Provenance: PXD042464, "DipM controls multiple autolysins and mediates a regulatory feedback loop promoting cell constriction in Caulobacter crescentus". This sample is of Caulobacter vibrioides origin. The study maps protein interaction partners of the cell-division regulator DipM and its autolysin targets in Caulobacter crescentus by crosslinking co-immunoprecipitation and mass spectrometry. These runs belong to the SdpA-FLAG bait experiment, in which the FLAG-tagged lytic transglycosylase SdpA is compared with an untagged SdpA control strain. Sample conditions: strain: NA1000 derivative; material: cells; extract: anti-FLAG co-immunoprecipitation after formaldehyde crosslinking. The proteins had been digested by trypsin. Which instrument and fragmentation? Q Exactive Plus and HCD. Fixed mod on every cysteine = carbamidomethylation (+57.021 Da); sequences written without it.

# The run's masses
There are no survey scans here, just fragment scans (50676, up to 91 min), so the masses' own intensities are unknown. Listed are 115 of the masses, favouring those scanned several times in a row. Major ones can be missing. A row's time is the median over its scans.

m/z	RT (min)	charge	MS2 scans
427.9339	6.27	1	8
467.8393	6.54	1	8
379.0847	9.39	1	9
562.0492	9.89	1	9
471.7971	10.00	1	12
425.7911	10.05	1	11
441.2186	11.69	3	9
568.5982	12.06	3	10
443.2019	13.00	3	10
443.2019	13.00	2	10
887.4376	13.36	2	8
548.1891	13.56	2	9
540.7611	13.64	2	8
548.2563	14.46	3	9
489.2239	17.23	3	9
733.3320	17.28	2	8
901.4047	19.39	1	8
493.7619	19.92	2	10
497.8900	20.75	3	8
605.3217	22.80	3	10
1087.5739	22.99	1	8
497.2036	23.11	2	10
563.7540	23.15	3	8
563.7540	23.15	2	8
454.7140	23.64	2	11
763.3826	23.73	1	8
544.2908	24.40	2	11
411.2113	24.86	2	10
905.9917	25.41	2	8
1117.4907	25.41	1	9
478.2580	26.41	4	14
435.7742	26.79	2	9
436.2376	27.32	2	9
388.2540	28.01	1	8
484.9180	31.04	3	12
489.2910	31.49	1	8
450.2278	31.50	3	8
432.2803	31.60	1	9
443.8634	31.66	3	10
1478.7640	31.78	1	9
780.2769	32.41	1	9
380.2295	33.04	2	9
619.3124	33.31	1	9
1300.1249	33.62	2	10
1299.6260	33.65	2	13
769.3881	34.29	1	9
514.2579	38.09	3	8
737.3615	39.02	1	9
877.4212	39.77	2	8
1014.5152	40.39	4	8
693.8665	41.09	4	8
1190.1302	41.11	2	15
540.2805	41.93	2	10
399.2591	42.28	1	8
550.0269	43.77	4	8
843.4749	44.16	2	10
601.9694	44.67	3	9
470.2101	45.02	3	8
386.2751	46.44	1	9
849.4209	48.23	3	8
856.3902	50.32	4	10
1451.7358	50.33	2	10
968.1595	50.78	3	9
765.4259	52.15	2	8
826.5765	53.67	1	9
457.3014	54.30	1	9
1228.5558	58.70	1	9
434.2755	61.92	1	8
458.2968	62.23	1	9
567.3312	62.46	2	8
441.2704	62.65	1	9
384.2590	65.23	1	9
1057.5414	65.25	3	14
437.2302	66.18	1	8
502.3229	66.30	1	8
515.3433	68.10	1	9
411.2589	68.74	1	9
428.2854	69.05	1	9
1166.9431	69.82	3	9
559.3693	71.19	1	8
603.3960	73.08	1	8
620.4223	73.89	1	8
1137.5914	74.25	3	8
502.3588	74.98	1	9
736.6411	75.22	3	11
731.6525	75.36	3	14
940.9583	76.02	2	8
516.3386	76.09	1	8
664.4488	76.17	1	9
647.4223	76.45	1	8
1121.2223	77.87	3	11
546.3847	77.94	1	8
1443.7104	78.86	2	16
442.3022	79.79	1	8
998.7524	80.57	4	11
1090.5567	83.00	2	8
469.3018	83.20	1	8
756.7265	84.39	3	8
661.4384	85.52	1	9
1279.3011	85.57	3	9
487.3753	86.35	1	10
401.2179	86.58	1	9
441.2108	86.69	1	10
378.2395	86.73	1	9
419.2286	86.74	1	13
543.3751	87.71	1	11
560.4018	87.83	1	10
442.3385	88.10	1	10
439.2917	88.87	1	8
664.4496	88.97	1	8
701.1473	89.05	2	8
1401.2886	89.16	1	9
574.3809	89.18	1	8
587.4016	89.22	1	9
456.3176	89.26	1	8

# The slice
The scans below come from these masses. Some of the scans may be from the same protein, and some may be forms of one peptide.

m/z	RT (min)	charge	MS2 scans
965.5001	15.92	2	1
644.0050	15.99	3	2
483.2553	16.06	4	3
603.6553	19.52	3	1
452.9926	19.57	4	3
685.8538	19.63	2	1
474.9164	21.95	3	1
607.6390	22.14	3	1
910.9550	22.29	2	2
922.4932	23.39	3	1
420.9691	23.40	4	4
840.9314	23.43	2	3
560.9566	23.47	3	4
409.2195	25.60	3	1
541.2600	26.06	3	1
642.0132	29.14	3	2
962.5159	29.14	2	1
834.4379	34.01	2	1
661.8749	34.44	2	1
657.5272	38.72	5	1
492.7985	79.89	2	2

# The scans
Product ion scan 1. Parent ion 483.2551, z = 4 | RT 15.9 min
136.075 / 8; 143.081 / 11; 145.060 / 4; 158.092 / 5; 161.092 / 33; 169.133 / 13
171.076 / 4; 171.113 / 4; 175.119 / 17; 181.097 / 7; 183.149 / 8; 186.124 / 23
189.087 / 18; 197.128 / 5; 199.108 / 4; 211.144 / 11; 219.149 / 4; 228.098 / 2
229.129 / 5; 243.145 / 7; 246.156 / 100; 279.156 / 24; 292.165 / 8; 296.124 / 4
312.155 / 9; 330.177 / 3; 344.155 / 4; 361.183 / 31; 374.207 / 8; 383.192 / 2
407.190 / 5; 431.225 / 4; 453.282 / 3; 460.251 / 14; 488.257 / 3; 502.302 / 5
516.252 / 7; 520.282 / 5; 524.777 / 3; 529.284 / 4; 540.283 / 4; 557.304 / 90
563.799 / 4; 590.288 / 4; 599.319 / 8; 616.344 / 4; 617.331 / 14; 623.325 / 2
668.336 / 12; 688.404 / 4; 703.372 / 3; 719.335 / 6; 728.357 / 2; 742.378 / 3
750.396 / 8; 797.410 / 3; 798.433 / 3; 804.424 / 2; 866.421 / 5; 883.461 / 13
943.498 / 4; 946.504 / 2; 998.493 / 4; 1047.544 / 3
Likeliest peptide: TSGGKPLYKDPTQPVDAR, very strong
Peak labels: 136.075 (Y immonium) | 145.060 (internal SG) | 158.092 (y1-NH3) | 161.092 (a2) | 169.133 (internal PV-CO) | 171.076 (b2-H2O) | 171.113 (internal PT-CO) | 175.119 (y1) | 181.097 (y3²⁺) | 183.149 (internal PL-CO) | 186.124 (internal GK) | 189.087 (b2) | 197.128 (internal PV) | 199.108 (internal PT) | 211.144 (internal PL) | 228.098 (b3-H2O) | 229.129 (y2-NH3) | 243.145 (internal GGK) | 246.156 (y2) | 279.156 (y5²⁺) | 292.165 (internal YK) | 312.155 (internal PVD) | 330.177 (internal SGGK) | 344.155 (y3-NH3) | 361.183 (y3) | 374.207 (internal PLY) | 383.192 (internal PVDA) | 407.190 (internal YKD) | 431.225 (b5) | 460.251 (y4) | 502.302 (internal KPLY) | 540.283 (y5-NH3) | 557.304 (y5) | 563.799 (y10²⁺) | 617.331 (internal PLYKD) | 623.325 (b12²⁺) | 668.336 (y6-NH3) | 750.396 (y13²⁺) | 804.424 (b8) | 883.461 (y8) | 998.493 (y9) | 1047.544 (b10)

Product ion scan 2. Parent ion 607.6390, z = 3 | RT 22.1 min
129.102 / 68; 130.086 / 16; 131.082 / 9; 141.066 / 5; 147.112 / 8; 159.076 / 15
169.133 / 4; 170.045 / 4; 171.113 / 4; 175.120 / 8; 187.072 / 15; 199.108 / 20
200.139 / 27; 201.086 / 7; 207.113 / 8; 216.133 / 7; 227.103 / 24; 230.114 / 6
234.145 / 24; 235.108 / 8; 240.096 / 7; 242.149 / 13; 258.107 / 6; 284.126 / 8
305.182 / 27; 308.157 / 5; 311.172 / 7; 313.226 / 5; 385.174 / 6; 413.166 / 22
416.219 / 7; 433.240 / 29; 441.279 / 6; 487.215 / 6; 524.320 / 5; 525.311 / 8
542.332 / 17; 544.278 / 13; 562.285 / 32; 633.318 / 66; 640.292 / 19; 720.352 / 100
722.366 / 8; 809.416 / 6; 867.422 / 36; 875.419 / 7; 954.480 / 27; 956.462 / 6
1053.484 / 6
Likeliest peptide: AKIQTPEGEFSAEQASK, very strong
Peak labels: 129.102 (y1-H2O) | 130.086 (y1-NH3) | 131.082 (internal SA-CO) | 141.066 (internal SA-H2O) | 147.112 (y1) | 159.076 (internal SA) | 171.113 (internal TP-CO) | 187.072 (internal EG) | 199.108 (internal TP) | 200.139 (b2) | 201.086 (internal AE) | 207.113 (internal FS-CO) | 216.133 (y2-H2O) | 227.103 (internal PE) | 230.114 (internal QT) | 234.145 (y2) | 235.108 (internal FS) | 240.096 (internal EQ-H2O) | 242.149 (internal IQ) | 258.107 (internal EQ) | 284.126 (internal PEG) | 305.182 (y3) | 308.157 (y6-H2O²⁺) | 313.226 (b3) | 385.174 (internal TPEG) | 413.166 (internal PEGE) | 416.219 (y4-NH3) | 433.240 (y4) | 441.279 (b4) | 524.320 (b5-H2O) | 525.311 (b5-NH3) | 542.332 (b5) | 544.278 (y5-H2O) | 562.285 (y5) | 633.318 (y6) | 640.292 (y12²⁺) | 720.352 (y7) | 867.422 (y8) | 954.480 (b9) | 1053.484 (y10)

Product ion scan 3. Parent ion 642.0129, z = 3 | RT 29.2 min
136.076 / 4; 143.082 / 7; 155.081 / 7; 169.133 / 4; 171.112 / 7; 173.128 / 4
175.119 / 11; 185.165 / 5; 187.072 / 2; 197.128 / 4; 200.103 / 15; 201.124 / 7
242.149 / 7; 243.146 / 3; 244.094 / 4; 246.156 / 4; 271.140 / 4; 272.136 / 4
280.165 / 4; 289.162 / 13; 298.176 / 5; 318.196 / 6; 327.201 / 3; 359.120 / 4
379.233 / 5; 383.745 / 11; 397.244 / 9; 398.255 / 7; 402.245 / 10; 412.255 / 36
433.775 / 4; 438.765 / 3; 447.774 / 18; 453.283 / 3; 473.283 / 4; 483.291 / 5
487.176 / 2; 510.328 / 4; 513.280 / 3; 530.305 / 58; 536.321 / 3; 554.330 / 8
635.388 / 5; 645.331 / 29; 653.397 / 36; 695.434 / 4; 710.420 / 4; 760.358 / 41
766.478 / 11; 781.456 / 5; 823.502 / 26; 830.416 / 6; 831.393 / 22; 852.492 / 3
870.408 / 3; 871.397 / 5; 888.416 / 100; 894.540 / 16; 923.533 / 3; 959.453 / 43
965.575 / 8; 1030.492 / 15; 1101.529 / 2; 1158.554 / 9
Likeliest peptide: GAKPVTVIGAAAGADDGAINR, very strong
Peak labels: 143.082 (internal AA) | 169.133 (internal PV-CO) | 171.112 (internal IG) | 173.128 (internal VT-CO) | 175.119 (y1) | 187.072 (internal AD) | 197.128 (internal PV) | 200.103 (internal GAA) | 201.124 (internal VT) | 242.149 (internal IGA) | 244.094 (internal GAD) | 271.140 (internal GAAA) | 272.136 (y2-NH3) | 280.165 (internal PVT-H2O) | 289.162 (y2) | 298.176 (internal PVT) | 318.196 (b7-H2O²⁺) | 327.201 (b7²⁺) | 359.120 (internal GADD) | 383.745 (b8²⁺) | 397.244 (internal PVTV) | 402.245 (y3) | 412.255 (b9²⁺) | 438.765 (b10-H2O²⁺) | 447.774 (b10²⁺) | 453.283 (b5) | 473.283 (y4) | 483.291 (b11²⁺) | 510.328 (internal PVTVI) | 513.280 (y5-NH3) | 530.305 (y5) | 536.321 (b6-H2O) | 554.330 (b6) | 635.388 (b7-H2O) | 645.331 (y6) | 653.397 (b7) | 760.358 (y7) | 766.478 (b8) | 823.502 (b9) | 831.393 (y8) | 870.408 (y9-H2O) | 871.397 (y9-NH3) | 888.416 (y9) | 894.540 (b10) | 959.453 (y10) | 965.575 (b11) | 1030.492 (y11) | 1101.529 (y12) | 1158.554 (y13)

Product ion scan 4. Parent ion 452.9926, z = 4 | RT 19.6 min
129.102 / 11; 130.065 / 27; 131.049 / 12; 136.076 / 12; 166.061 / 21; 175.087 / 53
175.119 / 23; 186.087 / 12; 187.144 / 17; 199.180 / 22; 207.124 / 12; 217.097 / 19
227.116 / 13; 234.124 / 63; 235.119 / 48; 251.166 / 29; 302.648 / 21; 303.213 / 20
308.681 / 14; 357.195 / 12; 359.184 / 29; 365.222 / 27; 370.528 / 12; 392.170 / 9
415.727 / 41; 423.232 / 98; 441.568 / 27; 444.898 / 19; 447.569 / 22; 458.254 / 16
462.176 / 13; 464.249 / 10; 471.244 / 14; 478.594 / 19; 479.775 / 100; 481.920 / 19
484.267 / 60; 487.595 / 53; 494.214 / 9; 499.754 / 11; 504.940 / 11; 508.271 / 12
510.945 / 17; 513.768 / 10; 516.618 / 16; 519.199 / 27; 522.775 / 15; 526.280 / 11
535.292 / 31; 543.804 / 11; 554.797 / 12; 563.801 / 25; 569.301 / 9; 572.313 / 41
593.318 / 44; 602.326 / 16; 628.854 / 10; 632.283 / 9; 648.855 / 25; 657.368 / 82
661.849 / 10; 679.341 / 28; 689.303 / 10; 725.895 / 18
Likeliest peptide: NFPHGLGQISRPSDRK, very strong
Peak labels: 129.102 (y1-H2O) | 234.124 (a2) | 303.213 (y2) | 423.232 (y7²⁺) | 479.775 (y8²⁺) | 484.267 (y13³⁺) | 516.618 (y14³⁺) | 535.292 (y9-NH3²⁺) | 543.804 (y9²⁺) | 563.801 (y10-NH3²⁺) | 572.313 (y10²⁺) | 602.326 (y5) | 628.854 (y11²⁺) | 648.855 (y12-NH3²⁺) | 657.368 (y12²⁺) | 725.895 (y13²⁺)

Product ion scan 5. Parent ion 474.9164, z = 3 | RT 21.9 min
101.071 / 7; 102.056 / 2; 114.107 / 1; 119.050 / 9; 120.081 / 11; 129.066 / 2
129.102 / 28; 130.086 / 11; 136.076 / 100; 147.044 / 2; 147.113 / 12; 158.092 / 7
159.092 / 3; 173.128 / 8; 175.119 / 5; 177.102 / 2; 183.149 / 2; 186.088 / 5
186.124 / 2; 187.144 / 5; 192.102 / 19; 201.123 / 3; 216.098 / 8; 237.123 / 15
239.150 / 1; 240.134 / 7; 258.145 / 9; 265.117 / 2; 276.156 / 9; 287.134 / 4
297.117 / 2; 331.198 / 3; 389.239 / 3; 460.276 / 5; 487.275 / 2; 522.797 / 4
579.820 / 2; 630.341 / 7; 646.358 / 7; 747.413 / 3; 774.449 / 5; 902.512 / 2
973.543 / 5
Likeliest peptide: YTNAAQKWAIEK, very strong
Peak labels: 101.071 (Q immonium) | 102.056 (E immonium) | 129.102 (y1-H2O) | 130.086 (y1-NH3) | 136.076 (Y immonium) | 147.113 (y1) | 158.092 (internal NA-CO) | 159.092 (W immonium) | 186.088 (internal NA) | 216.098 (internal TN) | 237.123 (a2) | 258.145 (y2-H2O) | 265.117 (b2) | 276.156 (y2) | 287.134 (internal TNA) | 389.239 (y3) | 460.276 (y4) | 487.275 (y8²⁺) | 522.797 (y9²⁺) | 579.820 (y10²⁺) | 630.341 (y11²⁺) | 646.358 (y5) | 774.449 (y6) | 902.512 (y7) | 973.543 (y8)

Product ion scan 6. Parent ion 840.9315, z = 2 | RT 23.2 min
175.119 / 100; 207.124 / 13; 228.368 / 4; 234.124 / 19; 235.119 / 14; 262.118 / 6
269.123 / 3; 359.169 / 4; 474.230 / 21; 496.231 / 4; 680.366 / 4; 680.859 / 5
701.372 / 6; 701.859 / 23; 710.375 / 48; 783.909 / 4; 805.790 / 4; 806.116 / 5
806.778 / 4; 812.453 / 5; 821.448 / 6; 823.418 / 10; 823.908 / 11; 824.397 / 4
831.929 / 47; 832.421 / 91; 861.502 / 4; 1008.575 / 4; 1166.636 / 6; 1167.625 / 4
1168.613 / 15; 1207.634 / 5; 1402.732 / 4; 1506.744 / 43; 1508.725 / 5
Likeliest peptide: NFPHGLGQISRPSDR, strong
Peak labels: 175.119 (y1) | 207.124 (internal PH-CO) | 234.124 (a2) | 235.119 (internal PH) | 262.118 (b2) | 359.169 (b3) | 474.230 (y4) | 496.231 (b4) | 701.372 (y13-H2O²⁺) | 701.859 (y13-NH3²⁺) | 710.375 (y13²⁺) | 783.909 (y14²⁺) | 831.929 (p-H2O²⁺) | 832.421 (p-NH3²⁺) | 1167.625 (y11-H2O) | 1168.613 (y11-NH3) | 1207.634 (b11) | 1506.744 (b14)

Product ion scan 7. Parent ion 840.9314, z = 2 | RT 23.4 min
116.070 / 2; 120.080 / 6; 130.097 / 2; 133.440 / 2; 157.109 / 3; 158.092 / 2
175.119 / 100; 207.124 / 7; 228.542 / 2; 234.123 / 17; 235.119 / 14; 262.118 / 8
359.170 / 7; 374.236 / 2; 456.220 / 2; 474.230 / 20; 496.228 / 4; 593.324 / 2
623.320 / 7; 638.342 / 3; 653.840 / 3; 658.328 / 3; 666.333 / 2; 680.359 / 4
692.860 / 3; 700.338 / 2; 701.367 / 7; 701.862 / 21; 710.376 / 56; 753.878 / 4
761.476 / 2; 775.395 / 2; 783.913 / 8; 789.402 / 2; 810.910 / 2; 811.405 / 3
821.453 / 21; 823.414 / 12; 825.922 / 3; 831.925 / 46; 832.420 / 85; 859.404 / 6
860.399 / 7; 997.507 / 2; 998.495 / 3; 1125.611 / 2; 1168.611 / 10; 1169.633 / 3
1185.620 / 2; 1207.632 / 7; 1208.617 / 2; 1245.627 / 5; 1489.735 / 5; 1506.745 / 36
The same precursor as scan 6 and at about the same time. Recurring here: that scan's b3, b4, b11, b14, y1, y4, y13²⁺ and y14²⁺.
Likeliest peptide: NFPHGLGQISRPSDR, very strong
Peak labels: 120.080 (F immonium) | 157.109 (y1-H2O) | 158.092 (y1-NH3) | 175.119 (y1) | 207.124 (internal PH-CO) | 234.123 (a2) | 235.119 (internal PH) | 262.118 (b2) | 359.170 (b3) | 456.220 (y4-H2O) | 474.230 (y4) | 496.228 (b4) | 593.324 (y11²⁺) | 638.342 (a6) | 666.333 (b6) | 700.338 (y6-NH3) | 701.367 (y13-H2O²⁺) | 701.862 (y13-NH3²⁺) | 710.376 (y13²⁺) | 753.878 (b14²⁺) | 775.395 (y14-NH3²⁺) | 783.913 (y14²⁺) | 831.925 (p-H2O²⁺) | 832.420 (p-NH3²⁺) | 997.507 (y9-H2O) | 998.495 (y9-NH3) | 1168.611 (y11-NH3) | 1185.620 (y11) | 1207.632 (b11) | 1489.735 (b14-NH3) | 1506.745 (b14)

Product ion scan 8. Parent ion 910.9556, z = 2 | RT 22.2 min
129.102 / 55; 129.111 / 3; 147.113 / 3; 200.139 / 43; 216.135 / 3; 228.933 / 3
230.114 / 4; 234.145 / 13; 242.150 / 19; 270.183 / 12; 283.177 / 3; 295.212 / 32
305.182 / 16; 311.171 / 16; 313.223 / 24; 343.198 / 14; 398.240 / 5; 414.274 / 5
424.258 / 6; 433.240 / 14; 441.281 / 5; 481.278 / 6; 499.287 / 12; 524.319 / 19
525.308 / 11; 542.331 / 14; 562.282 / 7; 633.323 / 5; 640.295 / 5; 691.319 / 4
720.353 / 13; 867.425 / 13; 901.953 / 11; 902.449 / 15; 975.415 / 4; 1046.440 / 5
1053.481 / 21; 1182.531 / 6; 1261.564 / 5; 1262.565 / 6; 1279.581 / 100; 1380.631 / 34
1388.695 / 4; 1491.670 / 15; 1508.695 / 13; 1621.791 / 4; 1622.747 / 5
The same neutral mass as scan 2, at another charge and at about the same time. The peaks in common include scan 2's y3, y4, y5, y6, y7, y8, y10 and y12²⁺.
Likeliest peptide: AKIQTPEGEFSAEQASK, very strong
Peak labels: 129.102 (y1-H2O) | 147.113 (y1) | 200.139 (b2) | 216.135 (y2-H2O) | 230.114 (internal QT) | 234.145 (y2) | 242.150 (internal IQ) | 295.212 (b3-H2O) | 305.182 (y3) | 313.223 (b3) | 343.198 (internal IQT) | 424.258 (b4-NH3) | 433.240 (y4) | 441.281 (b4) | 524.319 (b5-H2O) | 525.308 (b5-NH3) | 542.331 (b5) | 562.282 (y5) | 633.323 (y6) | 640.295 (y12²⁺) | 720.353 (y7) | 867.425 (y8) | 901.953 (p-H2O²⁺) | 902.449 (p-NH3²⁺) | 1053.481 (y10) | 1182.531 (y11) | 1261.564 (y12-H2O) | 1262.565 (y12-NH3) | 1279.581 (y12) | 1380.631 (y13) | 1491.670 (y14-NH3) | 1508.695 (y14) | 1621.791 (y15)

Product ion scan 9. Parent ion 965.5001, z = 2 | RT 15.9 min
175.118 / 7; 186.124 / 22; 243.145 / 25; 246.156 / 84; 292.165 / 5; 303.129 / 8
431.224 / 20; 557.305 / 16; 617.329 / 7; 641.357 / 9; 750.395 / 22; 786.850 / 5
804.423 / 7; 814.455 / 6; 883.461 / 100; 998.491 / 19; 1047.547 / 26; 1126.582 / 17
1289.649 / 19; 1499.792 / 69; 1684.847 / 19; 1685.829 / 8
The same neutral mass as scan 1, in a different charge state and at about the same time. Recurring here: scan 1's b8, b10, y1, y2, y5, y8, y9 and y13²⁺.
Likeliest peptide: TSGGKPLYKDPTQPVDAR, strong
Peak labels: 175.118 (y1) | 186.124 (internal GK) | 243.145 (internal GGK) | 246.156 (y2) | 292.165 (internal YK) | 303.129 (b4) | 431.224 (b5) | 557.305 (y5) | 617.329 (internal PLYKD) | 641.357 (b7) | 750.395 (y13²⁺) | 804.423 (b8) | 814.455 (y14²⁺) | 883.461 (y8) | 998.491 (y9) | 1047.547 (b10) | 1126.582 (y10) | 1289.649 (y11) | 1499.792 (y13) | 1684.847 (b16)

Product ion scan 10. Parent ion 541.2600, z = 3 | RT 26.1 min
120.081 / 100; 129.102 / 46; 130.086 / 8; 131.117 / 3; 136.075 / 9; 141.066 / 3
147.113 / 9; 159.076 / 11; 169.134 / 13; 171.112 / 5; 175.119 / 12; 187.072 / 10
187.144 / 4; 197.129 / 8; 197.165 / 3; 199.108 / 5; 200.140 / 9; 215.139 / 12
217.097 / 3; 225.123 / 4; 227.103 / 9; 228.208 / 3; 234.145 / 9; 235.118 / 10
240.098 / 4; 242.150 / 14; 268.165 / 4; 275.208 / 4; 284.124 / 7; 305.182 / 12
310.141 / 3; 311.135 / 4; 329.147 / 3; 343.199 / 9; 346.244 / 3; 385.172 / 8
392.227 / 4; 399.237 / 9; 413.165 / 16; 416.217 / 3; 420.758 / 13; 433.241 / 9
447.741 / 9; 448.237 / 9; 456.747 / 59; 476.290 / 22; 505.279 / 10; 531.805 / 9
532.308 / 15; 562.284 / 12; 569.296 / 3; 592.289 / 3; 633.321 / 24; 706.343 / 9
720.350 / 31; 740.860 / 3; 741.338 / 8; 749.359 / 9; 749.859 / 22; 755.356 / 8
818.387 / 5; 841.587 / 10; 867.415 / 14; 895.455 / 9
Against scan 2, the neutral mass is about 199.14 Da lighter. The peaks in common include scan 2's y1, y2, y3, y4, y5, y6, y7 and y8. Moved by the same mass: scan 2's b5 to 343.199 (b3 here), b9 to 755.356 (b7 here).
Likeliest peptide: IQTPEGEFSAEQASK, very strong
Peak labels: 120.081 (F immonium) | 129.102 (y1-H2O) | 130.086 (y1-NH3) | 147.113 (y1) | 225.123 (b2-NH3) | 234.145 (y2) | 242.150 (b2) | 284.124 (internal PEG) | 305.182 (y3) | 311.135 (internal AEQ-H2O) | 329.147 (internal AEQ) | 343.199 (b3) | 385.172 (internal TPEG) | 413.165 (internal PEGE) | 416.217 (y4-NH3) | 433.241 (y4) | 562.284 (y5) | 569.296 (b5) | 633.321 (y6) | 720.350 (y7) | 755.356 (b7) | 867.415 (y8)

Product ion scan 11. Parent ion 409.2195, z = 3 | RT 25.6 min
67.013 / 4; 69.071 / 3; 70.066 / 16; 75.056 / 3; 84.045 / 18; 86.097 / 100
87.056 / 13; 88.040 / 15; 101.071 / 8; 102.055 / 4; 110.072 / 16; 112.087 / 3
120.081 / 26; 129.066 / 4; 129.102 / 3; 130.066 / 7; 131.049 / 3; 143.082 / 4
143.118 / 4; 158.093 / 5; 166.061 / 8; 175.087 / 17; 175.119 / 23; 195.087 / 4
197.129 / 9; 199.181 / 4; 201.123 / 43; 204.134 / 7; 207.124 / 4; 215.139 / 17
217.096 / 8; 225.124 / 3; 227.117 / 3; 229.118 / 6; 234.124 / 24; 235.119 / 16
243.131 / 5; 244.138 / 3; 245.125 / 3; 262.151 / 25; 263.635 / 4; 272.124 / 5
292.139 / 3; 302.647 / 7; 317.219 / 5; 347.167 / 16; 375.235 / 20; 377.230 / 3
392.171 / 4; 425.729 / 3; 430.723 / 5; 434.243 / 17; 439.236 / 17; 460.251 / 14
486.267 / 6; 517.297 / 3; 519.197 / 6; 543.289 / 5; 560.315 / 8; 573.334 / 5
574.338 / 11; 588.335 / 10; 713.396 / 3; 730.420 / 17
Likeliest peptide: NFPHGLGQISR, very strong
Peak labels: 70.066 (P immonium) | 84.045 (Q-NH3 immonium) | 86.097 (L/I immonium) | 87.056 (a1) | 101.071 (Q immonium) | 110.072 (H immonium) | 112.087 (R-NH3 immonium) | 120.081 (F immonium) | 158.093 (y1-NH3) | 175.119 (y1) | 195.087 (internal HG) | 201.123 (internal IS) | 207.124 (internal PH-CO) | 234.124 (a2) | 235.119 (internal PH) | 244.138 (y2-H2O) | 245.125 (y2-NH3) | 262.151 (y2) | 292.139 (internal PHG) | 375.235 (y3) | 425.729 (y8-NH3²⁺) | 434.243 (y8²⁺) | 486.267 (y4-NH3) | 543.289 (y5-NH3) | 560.315 (y5) | 713.396 (y7-NH3) | 730.420 (y7)

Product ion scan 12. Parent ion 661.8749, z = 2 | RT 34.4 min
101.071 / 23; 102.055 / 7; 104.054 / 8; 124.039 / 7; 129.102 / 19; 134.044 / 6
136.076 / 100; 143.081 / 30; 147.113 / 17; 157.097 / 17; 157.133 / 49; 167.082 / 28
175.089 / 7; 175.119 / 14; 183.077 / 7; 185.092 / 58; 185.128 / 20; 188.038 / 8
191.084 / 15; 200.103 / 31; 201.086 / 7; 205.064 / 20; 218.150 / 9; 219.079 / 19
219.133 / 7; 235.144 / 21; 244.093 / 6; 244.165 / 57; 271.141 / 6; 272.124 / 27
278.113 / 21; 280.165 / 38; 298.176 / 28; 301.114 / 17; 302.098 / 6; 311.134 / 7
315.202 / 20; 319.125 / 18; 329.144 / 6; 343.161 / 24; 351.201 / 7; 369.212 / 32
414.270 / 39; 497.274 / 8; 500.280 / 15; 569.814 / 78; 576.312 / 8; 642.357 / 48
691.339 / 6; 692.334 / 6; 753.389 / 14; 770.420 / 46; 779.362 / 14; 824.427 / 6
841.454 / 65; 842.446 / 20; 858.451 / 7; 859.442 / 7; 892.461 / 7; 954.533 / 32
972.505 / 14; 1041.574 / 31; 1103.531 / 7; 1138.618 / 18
Likeliest peptide: ALPSLAQAAGQAPK, very strong
Peak labels: 101.071 (Q immonium) | 129.102 (y1-H2O) | 143.081 (internal AA) | 147.113 (y1) | 157.097 (internal PS-CO) | 157.133 (a2) | 167.082 (internal PS-H2O) | 185.092 (internal PS) | 185.128 (b2) | 200.103 (internal AQ) | 244.165 (y2) | 271.141 (internal AQA) | 298.176 (y3-NH3) | 315.202 (y3) | 351.201 (b4-H2O) | 369.212 (b4) | 497.274 (internal PSLAQ) | 500.280 (y5) | 569.814 (y12²⁺) | 642.357 (y7) | 753.389 (y8-NH3) | 770.420 (y8) | 824.427 (y9-NH3) | 841.454 (y9) | 954.533 (y10) | 1041.574 (y11) | 1138.618 (y12)

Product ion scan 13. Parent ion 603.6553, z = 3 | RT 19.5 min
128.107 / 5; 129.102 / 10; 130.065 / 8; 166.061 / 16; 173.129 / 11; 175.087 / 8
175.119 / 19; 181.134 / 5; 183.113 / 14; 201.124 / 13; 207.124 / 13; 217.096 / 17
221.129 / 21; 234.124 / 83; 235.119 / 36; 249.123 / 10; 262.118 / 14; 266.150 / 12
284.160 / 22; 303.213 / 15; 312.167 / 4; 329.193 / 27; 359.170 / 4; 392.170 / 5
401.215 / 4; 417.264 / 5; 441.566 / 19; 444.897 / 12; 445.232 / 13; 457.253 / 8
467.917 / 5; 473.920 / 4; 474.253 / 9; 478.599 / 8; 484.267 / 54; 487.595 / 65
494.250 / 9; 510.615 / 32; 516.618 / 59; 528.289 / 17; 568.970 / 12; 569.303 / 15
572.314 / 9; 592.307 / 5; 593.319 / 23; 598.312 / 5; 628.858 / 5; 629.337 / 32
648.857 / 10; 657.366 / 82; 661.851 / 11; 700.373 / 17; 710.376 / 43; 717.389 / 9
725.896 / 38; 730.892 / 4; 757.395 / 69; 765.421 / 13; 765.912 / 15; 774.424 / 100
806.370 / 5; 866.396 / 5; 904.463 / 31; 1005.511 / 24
The same neutral mass as scan 4, at another charge and at about the same time. Shared peaks include that scan's y2, y10²⁺, y11²⁺, y12²⁺, y13²⁺, y13³⁺ and y14³⁺.
Likeliest peptide: NFPHGLGQISRPSDRK, strong
Peak labels: 129.102 (y1-H2O) | 234.124 (a2) | 262.118 (b2) | 303.213 (y2) | 359.170 (b3) | 401.215 (y3-NH3) | 484.267 (y13³⁺) | 516.618 (y14³⁺) | 572.314 (y10²⁺) | 628.858 (y11²⁺) | 648.857 (y12-NH3²⁺) | 657.366 (y12²⁺) | 717.389 (y13-NH3²⁺) | 725.896 (y13²⁺) | 765.421 (y14-H2O²⁺) | 765.912 (y14-NH3²⁺) | 774.424 (y14²⁺)
Likely interfering peptide: VTTFGATAQPGR (2+), giving 175.119 (y1) | 201.124 (b2) | 329.193 (y3) | 457.253 (y4) | 528.289 (y5) | 629.337 (y6) | 700.373 (y7) | 757.395 (y8) | 904.463 (y9) | 1005.511 (y10)

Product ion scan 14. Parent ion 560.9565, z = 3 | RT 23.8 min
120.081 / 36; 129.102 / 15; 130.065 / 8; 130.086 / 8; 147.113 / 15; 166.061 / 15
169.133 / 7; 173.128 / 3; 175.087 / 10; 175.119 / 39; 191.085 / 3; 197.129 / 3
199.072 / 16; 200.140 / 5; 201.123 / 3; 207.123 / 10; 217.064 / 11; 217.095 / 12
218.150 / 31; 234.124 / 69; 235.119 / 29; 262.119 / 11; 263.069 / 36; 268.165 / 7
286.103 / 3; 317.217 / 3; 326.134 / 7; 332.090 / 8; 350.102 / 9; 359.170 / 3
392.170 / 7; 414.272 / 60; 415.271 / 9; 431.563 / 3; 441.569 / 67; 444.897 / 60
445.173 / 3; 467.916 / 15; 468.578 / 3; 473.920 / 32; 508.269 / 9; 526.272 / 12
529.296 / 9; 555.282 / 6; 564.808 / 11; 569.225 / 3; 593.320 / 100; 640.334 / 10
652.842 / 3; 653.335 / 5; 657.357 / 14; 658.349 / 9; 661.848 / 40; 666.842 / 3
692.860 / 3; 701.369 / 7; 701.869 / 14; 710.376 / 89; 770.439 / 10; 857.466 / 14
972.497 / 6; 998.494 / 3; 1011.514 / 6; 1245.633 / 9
Same neutral mass as scan 7, at another charge and at about the same time. Recurring here: scan 7's b2, b3, y1, y11²⁺ and y13²⁺.
Likeliest peptide: NFPHGLGQISRPSDR, very strong
Peak labels: 120.081 (F immonium) | 173.128 (internal IS-CO) | 175.119 (y1) | 201.123 (internal IS) | 207.123 (internal PH-CO) | 234.124 (a2) | 235.119 (internal PH) | 262.119 (b2) | 359.170 (b3) | 441.569 (y12³⁺) | 473.920 (y13³⁺) | 508.269 (y9²⁺) | 526.272 (b10²⁺) | 555.282 (p-NH3³⁺) | 564.808 (y10²⁺) | 593.320 (y11²⁺) | 652.842 (b12²⁺) | 653.335 (y12-NH3²⁺) | 661.848 (y12²⁺) | 701.369 (y13-H2O²⁺) | 701.869 (y13-NH3²⁺) | 710.376 (y13²⁺) | 998.494 (y9-NH3)

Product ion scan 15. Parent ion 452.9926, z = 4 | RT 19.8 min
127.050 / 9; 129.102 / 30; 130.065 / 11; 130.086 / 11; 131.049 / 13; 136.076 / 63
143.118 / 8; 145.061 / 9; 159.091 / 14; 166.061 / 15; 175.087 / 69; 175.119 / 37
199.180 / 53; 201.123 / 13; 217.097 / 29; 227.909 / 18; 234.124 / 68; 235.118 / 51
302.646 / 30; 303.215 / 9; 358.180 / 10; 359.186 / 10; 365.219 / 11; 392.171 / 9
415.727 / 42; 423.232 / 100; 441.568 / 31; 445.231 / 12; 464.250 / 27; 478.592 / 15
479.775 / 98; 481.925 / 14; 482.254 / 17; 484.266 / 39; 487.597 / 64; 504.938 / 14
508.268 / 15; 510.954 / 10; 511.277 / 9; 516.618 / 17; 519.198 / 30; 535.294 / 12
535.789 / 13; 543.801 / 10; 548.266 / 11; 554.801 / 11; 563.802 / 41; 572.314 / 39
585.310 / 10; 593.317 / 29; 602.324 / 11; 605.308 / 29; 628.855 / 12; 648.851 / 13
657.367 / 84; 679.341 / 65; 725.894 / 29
Same precursor as scan 4 and at about the same time. Recurring here: that scan's y8²⁺, y9²⁺, y10²⁺, y11²⁺, y12²⁺, y13²⁺, y13³⁺ and y14³⁺.
Likeliest peptide: NFPHGLGQISRPSDRK, very strong
Peak labels: 129.102 (y1-H2O) | 130.086 (y1-NH3) | 234.124 (a2) | 303.215 (y2) | 423.232 (y7²⁺) | 479.775 (y8²⁺) | 484.266 (y13³⁺) | 516.618 (y14³⁺) | 535.294 (y9-NH3²⁺) | 543.801 (y9²⁺) | 563.802 (y10-NH3²⁺) | 572.314 (y10²⁺) | 602.324 (y5) | 628.855 (y11²⁺) | 648.851 (y12-NH3²⁺) | 657.367 (y12²⁺) | 725.894 (y13²⁺)

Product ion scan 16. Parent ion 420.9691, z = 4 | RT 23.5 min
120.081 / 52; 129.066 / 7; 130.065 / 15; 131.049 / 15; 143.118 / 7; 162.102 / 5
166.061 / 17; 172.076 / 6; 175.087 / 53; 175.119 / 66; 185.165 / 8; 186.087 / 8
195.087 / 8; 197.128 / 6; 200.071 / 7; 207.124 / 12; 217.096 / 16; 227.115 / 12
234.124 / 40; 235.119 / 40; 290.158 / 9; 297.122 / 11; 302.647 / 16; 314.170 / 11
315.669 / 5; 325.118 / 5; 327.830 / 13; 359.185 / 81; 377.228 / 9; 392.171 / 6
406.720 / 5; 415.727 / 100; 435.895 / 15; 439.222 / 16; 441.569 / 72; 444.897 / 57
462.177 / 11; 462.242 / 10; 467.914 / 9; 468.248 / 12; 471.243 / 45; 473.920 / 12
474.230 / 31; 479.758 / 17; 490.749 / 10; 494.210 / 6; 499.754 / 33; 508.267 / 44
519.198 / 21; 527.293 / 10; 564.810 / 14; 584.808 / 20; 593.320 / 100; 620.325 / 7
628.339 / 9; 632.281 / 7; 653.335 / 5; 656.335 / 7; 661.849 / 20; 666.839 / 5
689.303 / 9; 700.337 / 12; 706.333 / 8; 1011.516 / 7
Same neutral mass as scan 14, in a different charge state and at about the same time. Shared peaks include that scan's y1, y9²⁺, y10²⁺, y11²⁺, y12²⁺, y12³⁺ and y13³⁺.
Likeliest peptide: NFPHGLGQISRPSDR, very strong
Peak labels: 120.081 (F immonium) | 175.119 (y1) | 186.087 (internal GQ) | 195.087 (internal HG) | 207.124 (internal PH-CO) | 234.124 (a2) | 235.119 (internal PH) | 315.669 (y5²⁺) | 359.185 (y6²⁺) | 406.720 (y7-H2O²⁺) | 415.727 (y7²⁺) | 441.569 (y12³⁺) | 471.243 (y8-NH3²⁺) | 473.920 (y13³⁺) | 474.230 (y4) | 479.758 (y8²⁺) | 499.754 (y9-NH3²⁺) | 508.267 (y9²⁺) | 564.810 (y10²⁺) | 584.808 (y11-NH3²⁺) | 593.320 (y11²⁺) | 653.335 (y12-NH3²⁺) | 661.849 (y12²⁺) | 700.337 (y6-NH3) | 706.333 (b7-NH3)

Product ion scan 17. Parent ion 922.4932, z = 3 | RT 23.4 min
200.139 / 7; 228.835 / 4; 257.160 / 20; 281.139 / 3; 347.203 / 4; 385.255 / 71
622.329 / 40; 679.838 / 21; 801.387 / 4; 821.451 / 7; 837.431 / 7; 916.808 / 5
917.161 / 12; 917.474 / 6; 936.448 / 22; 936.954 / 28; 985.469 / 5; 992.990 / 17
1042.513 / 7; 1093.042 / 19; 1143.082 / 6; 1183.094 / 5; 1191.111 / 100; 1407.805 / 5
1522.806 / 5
Likeliest peptide: KGAKPVTVIGAAAGADDGAINRNAAETAR, strong
Peak labels: 200.139 (internal AK) | 257.160 (b3) | 347.203 (y3) | 385.255 (b4) | 622.329 (y12²⁺) | 679.838 (y13²⁺) | 801.387 (y16²⁺) | 916.808 (p-NH3³⁺) | 936.448 (y20²⁺) | 936.954 (y20²⁺ 13C) | 985.469 (y9-NH3) | 992.990 (y21²⁺) | 1042.513 (y22²⁺) | 1093.042 (y23²⁺) | 1191.111 (y25²⁺) | 1407.805 (b16) | 1522.806 (b17)

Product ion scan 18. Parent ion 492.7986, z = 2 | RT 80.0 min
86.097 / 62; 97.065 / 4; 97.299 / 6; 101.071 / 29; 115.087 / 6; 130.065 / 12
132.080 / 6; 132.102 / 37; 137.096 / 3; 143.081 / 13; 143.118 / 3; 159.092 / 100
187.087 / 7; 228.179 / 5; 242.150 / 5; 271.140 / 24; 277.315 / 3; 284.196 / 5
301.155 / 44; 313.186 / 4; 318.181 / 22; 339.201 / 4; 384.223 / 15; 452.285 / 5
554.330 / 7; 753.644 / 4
Likeliest peptide: AAQLIGIWL, very strong
Peak labels: 86.097 (L/I immonium) | 101.071 (Q immonium) | 115.087 (a2) | 132.102 (y1) | 143.081 (b2) | 159.092 (W immonium) | 242.150 (internal QL) | 271.140 (b3) | 284.196 (internal LIG) | 313.186 (internal AQL) | 318.181 (y2) | 384.223 (b4) | 554.330 (b6)

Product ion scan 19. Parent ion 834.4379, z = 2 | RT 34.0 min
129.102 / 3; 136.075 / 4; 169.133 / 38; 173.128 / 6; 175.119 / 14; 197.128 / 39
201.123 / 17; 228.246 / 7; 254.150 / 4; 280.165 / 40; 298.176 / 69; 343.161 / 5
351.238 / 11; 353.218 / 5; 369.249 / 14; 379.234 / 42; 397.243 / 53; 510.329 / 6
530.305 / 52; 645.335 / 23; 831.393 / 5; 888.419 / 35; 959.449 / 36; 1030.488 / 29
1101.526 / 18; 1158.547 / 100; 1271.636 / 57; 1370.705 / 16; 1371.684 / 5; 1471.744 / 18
Compared with scan 3, the neutral mass is about 256.16 Da lighter. Shared peaks include that scan's y5, y6, y8, y9, y10, y11, y12 and y13. Moved by the same mass: that scan's b5 to 197.128 (b2 here), b6 to 298.176 (b3 here), b7 to 397.243 (b4 here), b8 to 510.329 (b5 here).
Likeliest peptide: PVTVIGAAAGADDGAINR, very strong
Peak labels: 169.133 (a2) | 173.128 (internal VT-CO) | 175.119 (y1) | 197.128 (b2) | 201.123 (internal VT) | 280.165 (b3-H2O) | 298.176 (b3) | 369.249 (a4) | 379.234 (b4-H2O) | 397.243 (b4) | 510.329 (b5) | 530.305 (y5) | 645.335 (y6) | 831.393 (y8) | 888.419 (y9) | 959.449 (y10) | 1030.488 (y11) | 1101.526 (y12) | 1158.547 (y13) | 1271.636 (y14) | 1370.705 (y15) | 1471.744 (y16)

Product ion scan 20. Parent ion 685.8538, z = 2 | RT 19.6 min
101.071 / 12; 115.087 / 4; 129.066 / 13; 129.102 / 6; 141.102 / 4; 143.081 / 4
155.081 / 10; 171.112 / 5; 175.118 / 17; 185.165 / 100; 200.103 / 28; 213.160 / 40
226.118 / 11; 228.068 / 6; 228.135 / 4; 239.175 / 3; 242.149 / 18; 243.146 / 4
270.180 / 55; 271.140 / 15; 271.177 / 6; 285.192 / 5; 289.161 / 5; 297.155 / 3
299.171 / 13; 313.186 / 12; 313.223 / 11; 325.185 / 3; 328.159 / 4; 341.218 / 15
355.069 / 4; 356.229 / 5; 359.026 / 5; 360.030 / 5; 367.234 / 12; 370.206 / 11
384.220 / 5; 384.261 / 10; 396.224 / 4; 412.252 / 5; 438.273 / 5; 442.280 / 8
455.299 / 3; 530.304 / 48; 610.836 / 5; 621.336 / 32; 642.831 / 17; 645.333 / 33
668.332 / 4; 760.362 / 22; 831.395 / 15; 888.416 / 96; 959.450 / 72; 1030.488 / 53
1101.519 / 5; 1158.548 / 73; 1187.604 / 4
Relative to scan 19, this peptide measures about 297.17 Da lighter. Recurring here: that scan's y5, y6, y8, y9, y10, y11, y12 and y13. Shifted by that mass: scan 19's b5 to 213.160 (b2 here).
Likeliest peptide: VIGAAAGADDGAINR, very strong
Peak labels: 101.071 (internal GA-CO) | 115.087 (internal AA-CO) | 129.066 (internal GA) | 143.081 (internal AA) | 171.112 (internal IG) | 175.118 (y1) | 185.165 (a2) | 200.103 (internal GAA) | 213.160 (b2) | 228.135 (internal IN) | 242.149 (internal IGA) | 270.180 (b3) | 271.140 (internal GAAA) | 289.161 (y2) | 299.171 (internal AIN) | 313.186 (internal IGAA) | 313.223 (a4) | 341.218 (b4) | 384.261 (a5) | 412.252 (b5) | 530.304 (y5) | 645.333 (y6) | 760.362 (y7) | 831.395 (y8) | 888.416 (y9) | 959.450 (y10) | 1030.488 (y11) | 1101.519 (y12) | 1158.548 (y13)

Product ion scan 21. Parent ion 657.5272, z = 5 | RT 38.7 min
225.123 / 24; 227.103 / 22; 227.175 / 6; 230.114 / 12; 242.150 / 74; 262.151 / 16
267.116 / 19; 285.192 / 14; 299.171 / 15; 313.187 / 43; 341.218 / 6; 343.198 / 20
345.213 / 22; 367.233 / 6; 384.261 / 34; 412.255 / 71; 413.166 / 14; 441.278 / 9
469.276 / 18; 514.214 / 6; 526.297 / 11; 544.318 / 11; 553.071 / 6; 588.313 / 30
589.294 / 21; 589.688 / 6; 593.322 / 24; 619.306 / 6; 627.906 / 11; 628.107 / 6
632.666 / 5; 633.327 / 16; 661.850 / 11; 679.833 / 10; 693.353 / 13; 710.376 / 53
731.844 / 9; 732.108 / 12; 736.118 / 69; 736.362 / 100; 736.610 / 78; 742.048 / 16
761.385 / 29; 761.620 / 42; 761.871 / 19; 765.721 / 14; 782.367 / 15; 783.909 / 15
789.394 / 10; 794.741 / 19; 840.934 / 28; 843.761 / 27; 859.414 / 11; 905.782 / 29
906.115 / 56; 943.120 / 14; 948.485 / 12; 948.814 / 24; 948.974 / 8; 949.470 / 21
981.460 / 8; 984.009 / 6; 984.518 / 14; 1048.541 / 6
Against scan 7, the neutral mass is about 1602.75 Da heavier. The peaks in common include that scan's y11²⁺, y13²⁺ and y14²⁺.
Likeliest peptide: IQTPEGEFSAEQASKNFPHGLGQISRPSDR, strong
Peak labels: 225.123 (b2-NH3) | 242.150 (b2) | 299.171 (internal LGQ) | 343.198 (b3) | 412.255 (internal LGQI) | 413.166 (internal PEGE) | 593.322 (y11²⁺) | 632.666 (y17³⁺) | 661.850 (y12²⁺) | 710.376 (y13²⁺) | 742.048 (y20³⁺) | 765.721 (y21³⁺) | 783.909 (y14²⁺) | 794.741 (y22³⁺) | 840.934 (y15²⁺) | 843.761 (y23³⁺) | 859.414 (b16²⁺) | 905.782 (y25³⁺) | 906.115 (y25³⁺ 13C) | 948.485 (y17²⁺) | 981.460 (b18²⁺) | 984.009 (y18²⁺) | 984.518 (y18²⁺ 13C)

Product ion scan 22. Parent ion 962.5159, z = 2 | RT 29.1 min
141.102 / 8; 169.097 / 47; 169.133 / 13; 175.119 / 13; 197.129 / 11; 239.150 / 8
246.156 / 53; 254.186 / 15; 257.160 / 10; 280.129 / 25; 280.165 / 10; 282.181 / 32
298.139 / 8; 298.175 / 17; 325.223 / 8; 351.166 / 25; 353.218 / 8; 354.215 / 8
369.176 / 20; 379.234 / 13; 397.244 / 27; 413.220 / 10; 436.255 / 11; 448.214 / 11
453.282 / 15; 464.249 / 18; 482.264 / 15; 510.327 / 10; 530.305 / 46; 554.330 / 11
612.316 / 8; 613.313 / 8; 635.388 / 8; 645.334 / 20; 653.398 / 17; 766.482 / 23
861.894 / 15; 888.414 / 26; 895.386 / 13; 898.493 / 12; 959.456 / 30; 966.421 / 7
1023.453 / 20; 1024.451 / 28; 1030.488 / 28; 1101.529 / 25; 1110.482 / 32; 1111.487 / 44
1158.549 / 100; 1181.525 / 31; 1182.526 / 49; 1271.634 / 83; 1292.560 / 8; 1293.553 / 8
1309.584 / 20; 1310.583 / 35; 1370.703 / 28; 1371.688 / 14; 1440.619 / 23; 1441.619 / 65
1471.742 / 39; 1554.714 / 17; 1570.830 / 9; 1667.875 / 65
Same neutral mass as scan 3, at another charge and at about the same time. Recurring here: scan 3's y1, y5, y6, y9, y10, y11, y12 and y13.
Likeliest peptide: GAKPVTVIGAAAGADDGAINR, very strong
Peak labels: 169.133 (internal PV-CO) | 175.119 (y1) | 197.129 (internal PV) | 239.150 (b3-H2O) | 257.160 (b3) | 280.165 (internal PVT-H2O) | 298.175 (internal PVT) | 325.223 (internal KPV) | 354.215 (b4) | 397.244 (internal PVTV) | 436.255 (b5-NH3) | 453.282 (b5) | 510.327 (internal PVTVI) | 530.305 (y5) | 554.330 (b6) | 635.388 (b7-H2O) | 645.334 (y6) | 653.398 (b7) | 766.482 (b8) | 888.414 (y9) | 898.493 (y19²⁺) | 959.456 (y10) | 1030.488 (y11) | 1101.529 (y12) | 1158.549 (y13) | 1271.634 (y14) | 1370.703 (y15) | 1471.742 (y16) | 1570.830 (y17) | 1667.875 (y18)
Likely interfering peptide: EAPAIMQASGASCTVSDAR (2+), giving 246.156 (y2) | 298.139 (b3) | 369.176 (b4) | 448.214 (y4) | 482.264 (b5) | 1023.453 (y10) | 1110.482 (y11) | 1181.525 (y12) | 1309.584 (y13) | 1440.619 (y14)

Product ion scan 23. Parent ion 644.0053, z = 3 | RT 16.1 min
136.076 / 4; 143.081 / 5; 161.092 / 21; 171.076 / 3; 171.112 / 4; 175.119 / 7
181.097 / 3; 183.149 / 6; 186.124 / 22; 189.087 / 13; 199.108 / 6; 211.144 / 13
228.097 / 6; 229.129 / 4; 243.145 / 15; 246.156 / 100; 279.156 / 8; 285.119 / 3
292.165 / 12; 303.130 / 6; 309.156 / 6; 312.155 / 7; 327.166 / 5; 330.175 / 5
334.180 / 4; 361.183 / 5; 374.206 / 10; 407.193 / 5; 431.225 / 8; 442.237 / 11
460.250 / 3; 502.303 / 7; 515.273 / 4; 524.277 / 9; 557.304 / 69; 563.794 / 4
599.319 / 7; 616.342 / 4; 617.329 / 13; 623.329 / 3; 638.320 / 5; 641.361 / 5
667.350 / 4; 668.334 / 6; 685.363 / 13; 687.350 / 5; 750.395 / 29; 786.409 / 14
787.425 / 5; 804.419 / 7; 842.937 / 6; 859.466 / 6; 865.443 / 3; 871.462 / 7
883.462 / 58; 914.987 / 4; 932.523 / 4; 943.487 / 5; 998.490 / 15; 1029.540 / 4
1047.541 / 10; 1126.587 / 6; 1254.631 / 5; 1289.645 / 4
Same neutral mass as scan 1, at another charge and at about the same time. Shared peaks include scan 1's y3²⁺, y4, y5, y5²⁺, y8, y9, y10²⁺ and y13²⁺.
Likeliest peptide: TSGGKPLYKDPTQPVDAR, very strong
Peak labels: 136.076 (Y immonium) | 161.092 (a2) | 171.076 (b2-H2O) | 171.112 (internal PT-CO) | 175.119 (y1) | 181.097 (y3²⁺) | 183.149 (internal PL-CO) | 186.124 (internal GK) | 189.087 (b2) | 199.108 (internal PT) | 211.144 (internal PL) | 228.097 (b3-H2O) | 229.129 (y2-NH3) | 243.145 (internal GGK) | 246.156 (y2) | 279.156 (y5²⁺) | 285.119 (b4-H2O) | 292.165 (internal YK) | 303.130 (b4) | 309.156 (internal PTQ-H2O) | 312.155 (internal PVD) | 327.166 (internal PTQ) | 330.175 (internal SGGK) | 334.180 (y6-H2O²⁺) | 361.183 (y3) | 374.206 (internal PLY) | 407.193 (internal YKD) | 431.225 (b5) | 442.237 (y8²⁺) | 460.250 (y4) | 502.303 (internal KPLY) | 515.273 (b10-H2O²⁺) | 524.277 (b10²⁺) | 557.304 (y5) | 563.794 (y10²⁺) | 617.329 (internal PLYKD) | 623.329 (b12²⁺) | 641.361 (b7) | 667.350 (y6-H2O) | 668.334 (y6-NH3) | 685.363 (y6) | 687.350 (b13²⁺) | 750.395 (y13²⁺) | 786.409 (y7) | 804.419 (b8) | 842.937 (b16²⁺) | 865.443 (y8-H2O) | 871.462 (y16²⁺) | 883.462 (y8) | 914.987 (y17²⁺) | 932.523 (b9) | 998.490 (y9) | 1029.540 (b10-H2O) | 1047.541 (b10) | 1126.587 (y10) | 1289.645 (y11)

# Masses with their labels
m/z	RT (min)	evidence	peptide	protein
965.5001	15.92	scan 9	TSGGKPLYKDPTQPVDAR	beta-glucosidase (A0A0H3CBJ4)
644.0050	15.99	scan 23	TSGGKPLYKDPTQPVDAR	beta-glucosidase (A0A0H3CBJ4)
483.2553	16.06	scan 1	TSGGKPLYKDPTQPVDAR	beta-glucosidase (A0A0H3CBJ4)
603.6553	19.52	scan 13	NFPHGLGQISRPSDRK	beta-glucosidase (A0A0H3CBJ4)
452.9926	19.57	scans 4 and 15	NFPHGLGQISRPSDRK	beta-glucosidase (A0A0H3CBJ4)
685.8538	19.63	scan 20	VIGAAAGADDGAINR	beta-glucosidase (A0A0H3CBJ4)
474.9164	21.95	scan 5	YTNAAQKWAIEK	beta-glucosidase (A0A0H3CBJ4)
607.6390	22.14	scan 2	AKIQTPEGEFSAEQASK	beta-glucosidase (A0A0H3CBJ4)
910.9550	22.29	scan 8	AKIQTPEGEFSAEQASK	beta-glucosidase (A0A0H3CBJ4)
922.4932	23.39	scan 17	KGAKPVTVIGAAAGADDGAINRNAAETAR	beta-glucosidase (A0A0H3CBJ4)
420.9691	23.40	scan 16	NFPHGLGQISRPSDR	beta-glucosidase (A0A0H3CBJ4)
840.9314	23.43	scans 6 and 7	NFPHGLGQISRPSDR	beta-glucosidase (A0A0H3CBJ4)
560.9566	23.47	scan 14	NFPHGLGQISRPSDR	beta-glucosidase (A0A0H3CBJ4)
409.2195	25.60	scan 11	NFPHGLGQISR	beta-glucosidase (A0A0H3CBJ4)
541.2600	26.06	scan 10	IQTPEGEFSAEQASK	beta-glucosidase (A0A0H3CBJ4)
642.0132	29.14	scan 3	GAKPVTVIGAAAGADDGAINR	beta-glucosidase (A0A0H3CBJ4)
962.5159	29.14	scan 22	GAKPVTVIGAAAGADDGAINR	beta-glucosidase (A0A0H3CBJ4)
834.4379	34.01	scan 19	PVTVIGAAAGADDGAINR	beta-glucosidase (A0A0H3CBJ4)
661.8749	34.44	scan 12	ALPSLAQAAGQAPK	beta-glucosidase (A0A0H3CBJ4)
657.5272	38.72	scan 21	IQTPEGEFSAEQASKNFPHGLGQISRPSDR	beta-glucosidase (A0A0H3CBJ4)
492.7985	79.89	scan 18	AAQLIGIWL	beta-glucosidase (A0A0H3CBJ4)

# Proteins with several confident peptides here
- Scans 1, 2, 3, 4, 5, 6, 7, 8, 9, 10, 11, 12, 13, 14, 15, 16, 17, 18, 19, 20, 21, 22 and 23: 14 peptides of beta-glucosidase (CCNA_03149, A0A0H3CBJ4). These scans cover residues 21-52, 66-74 and 77-149 of its 806 residues.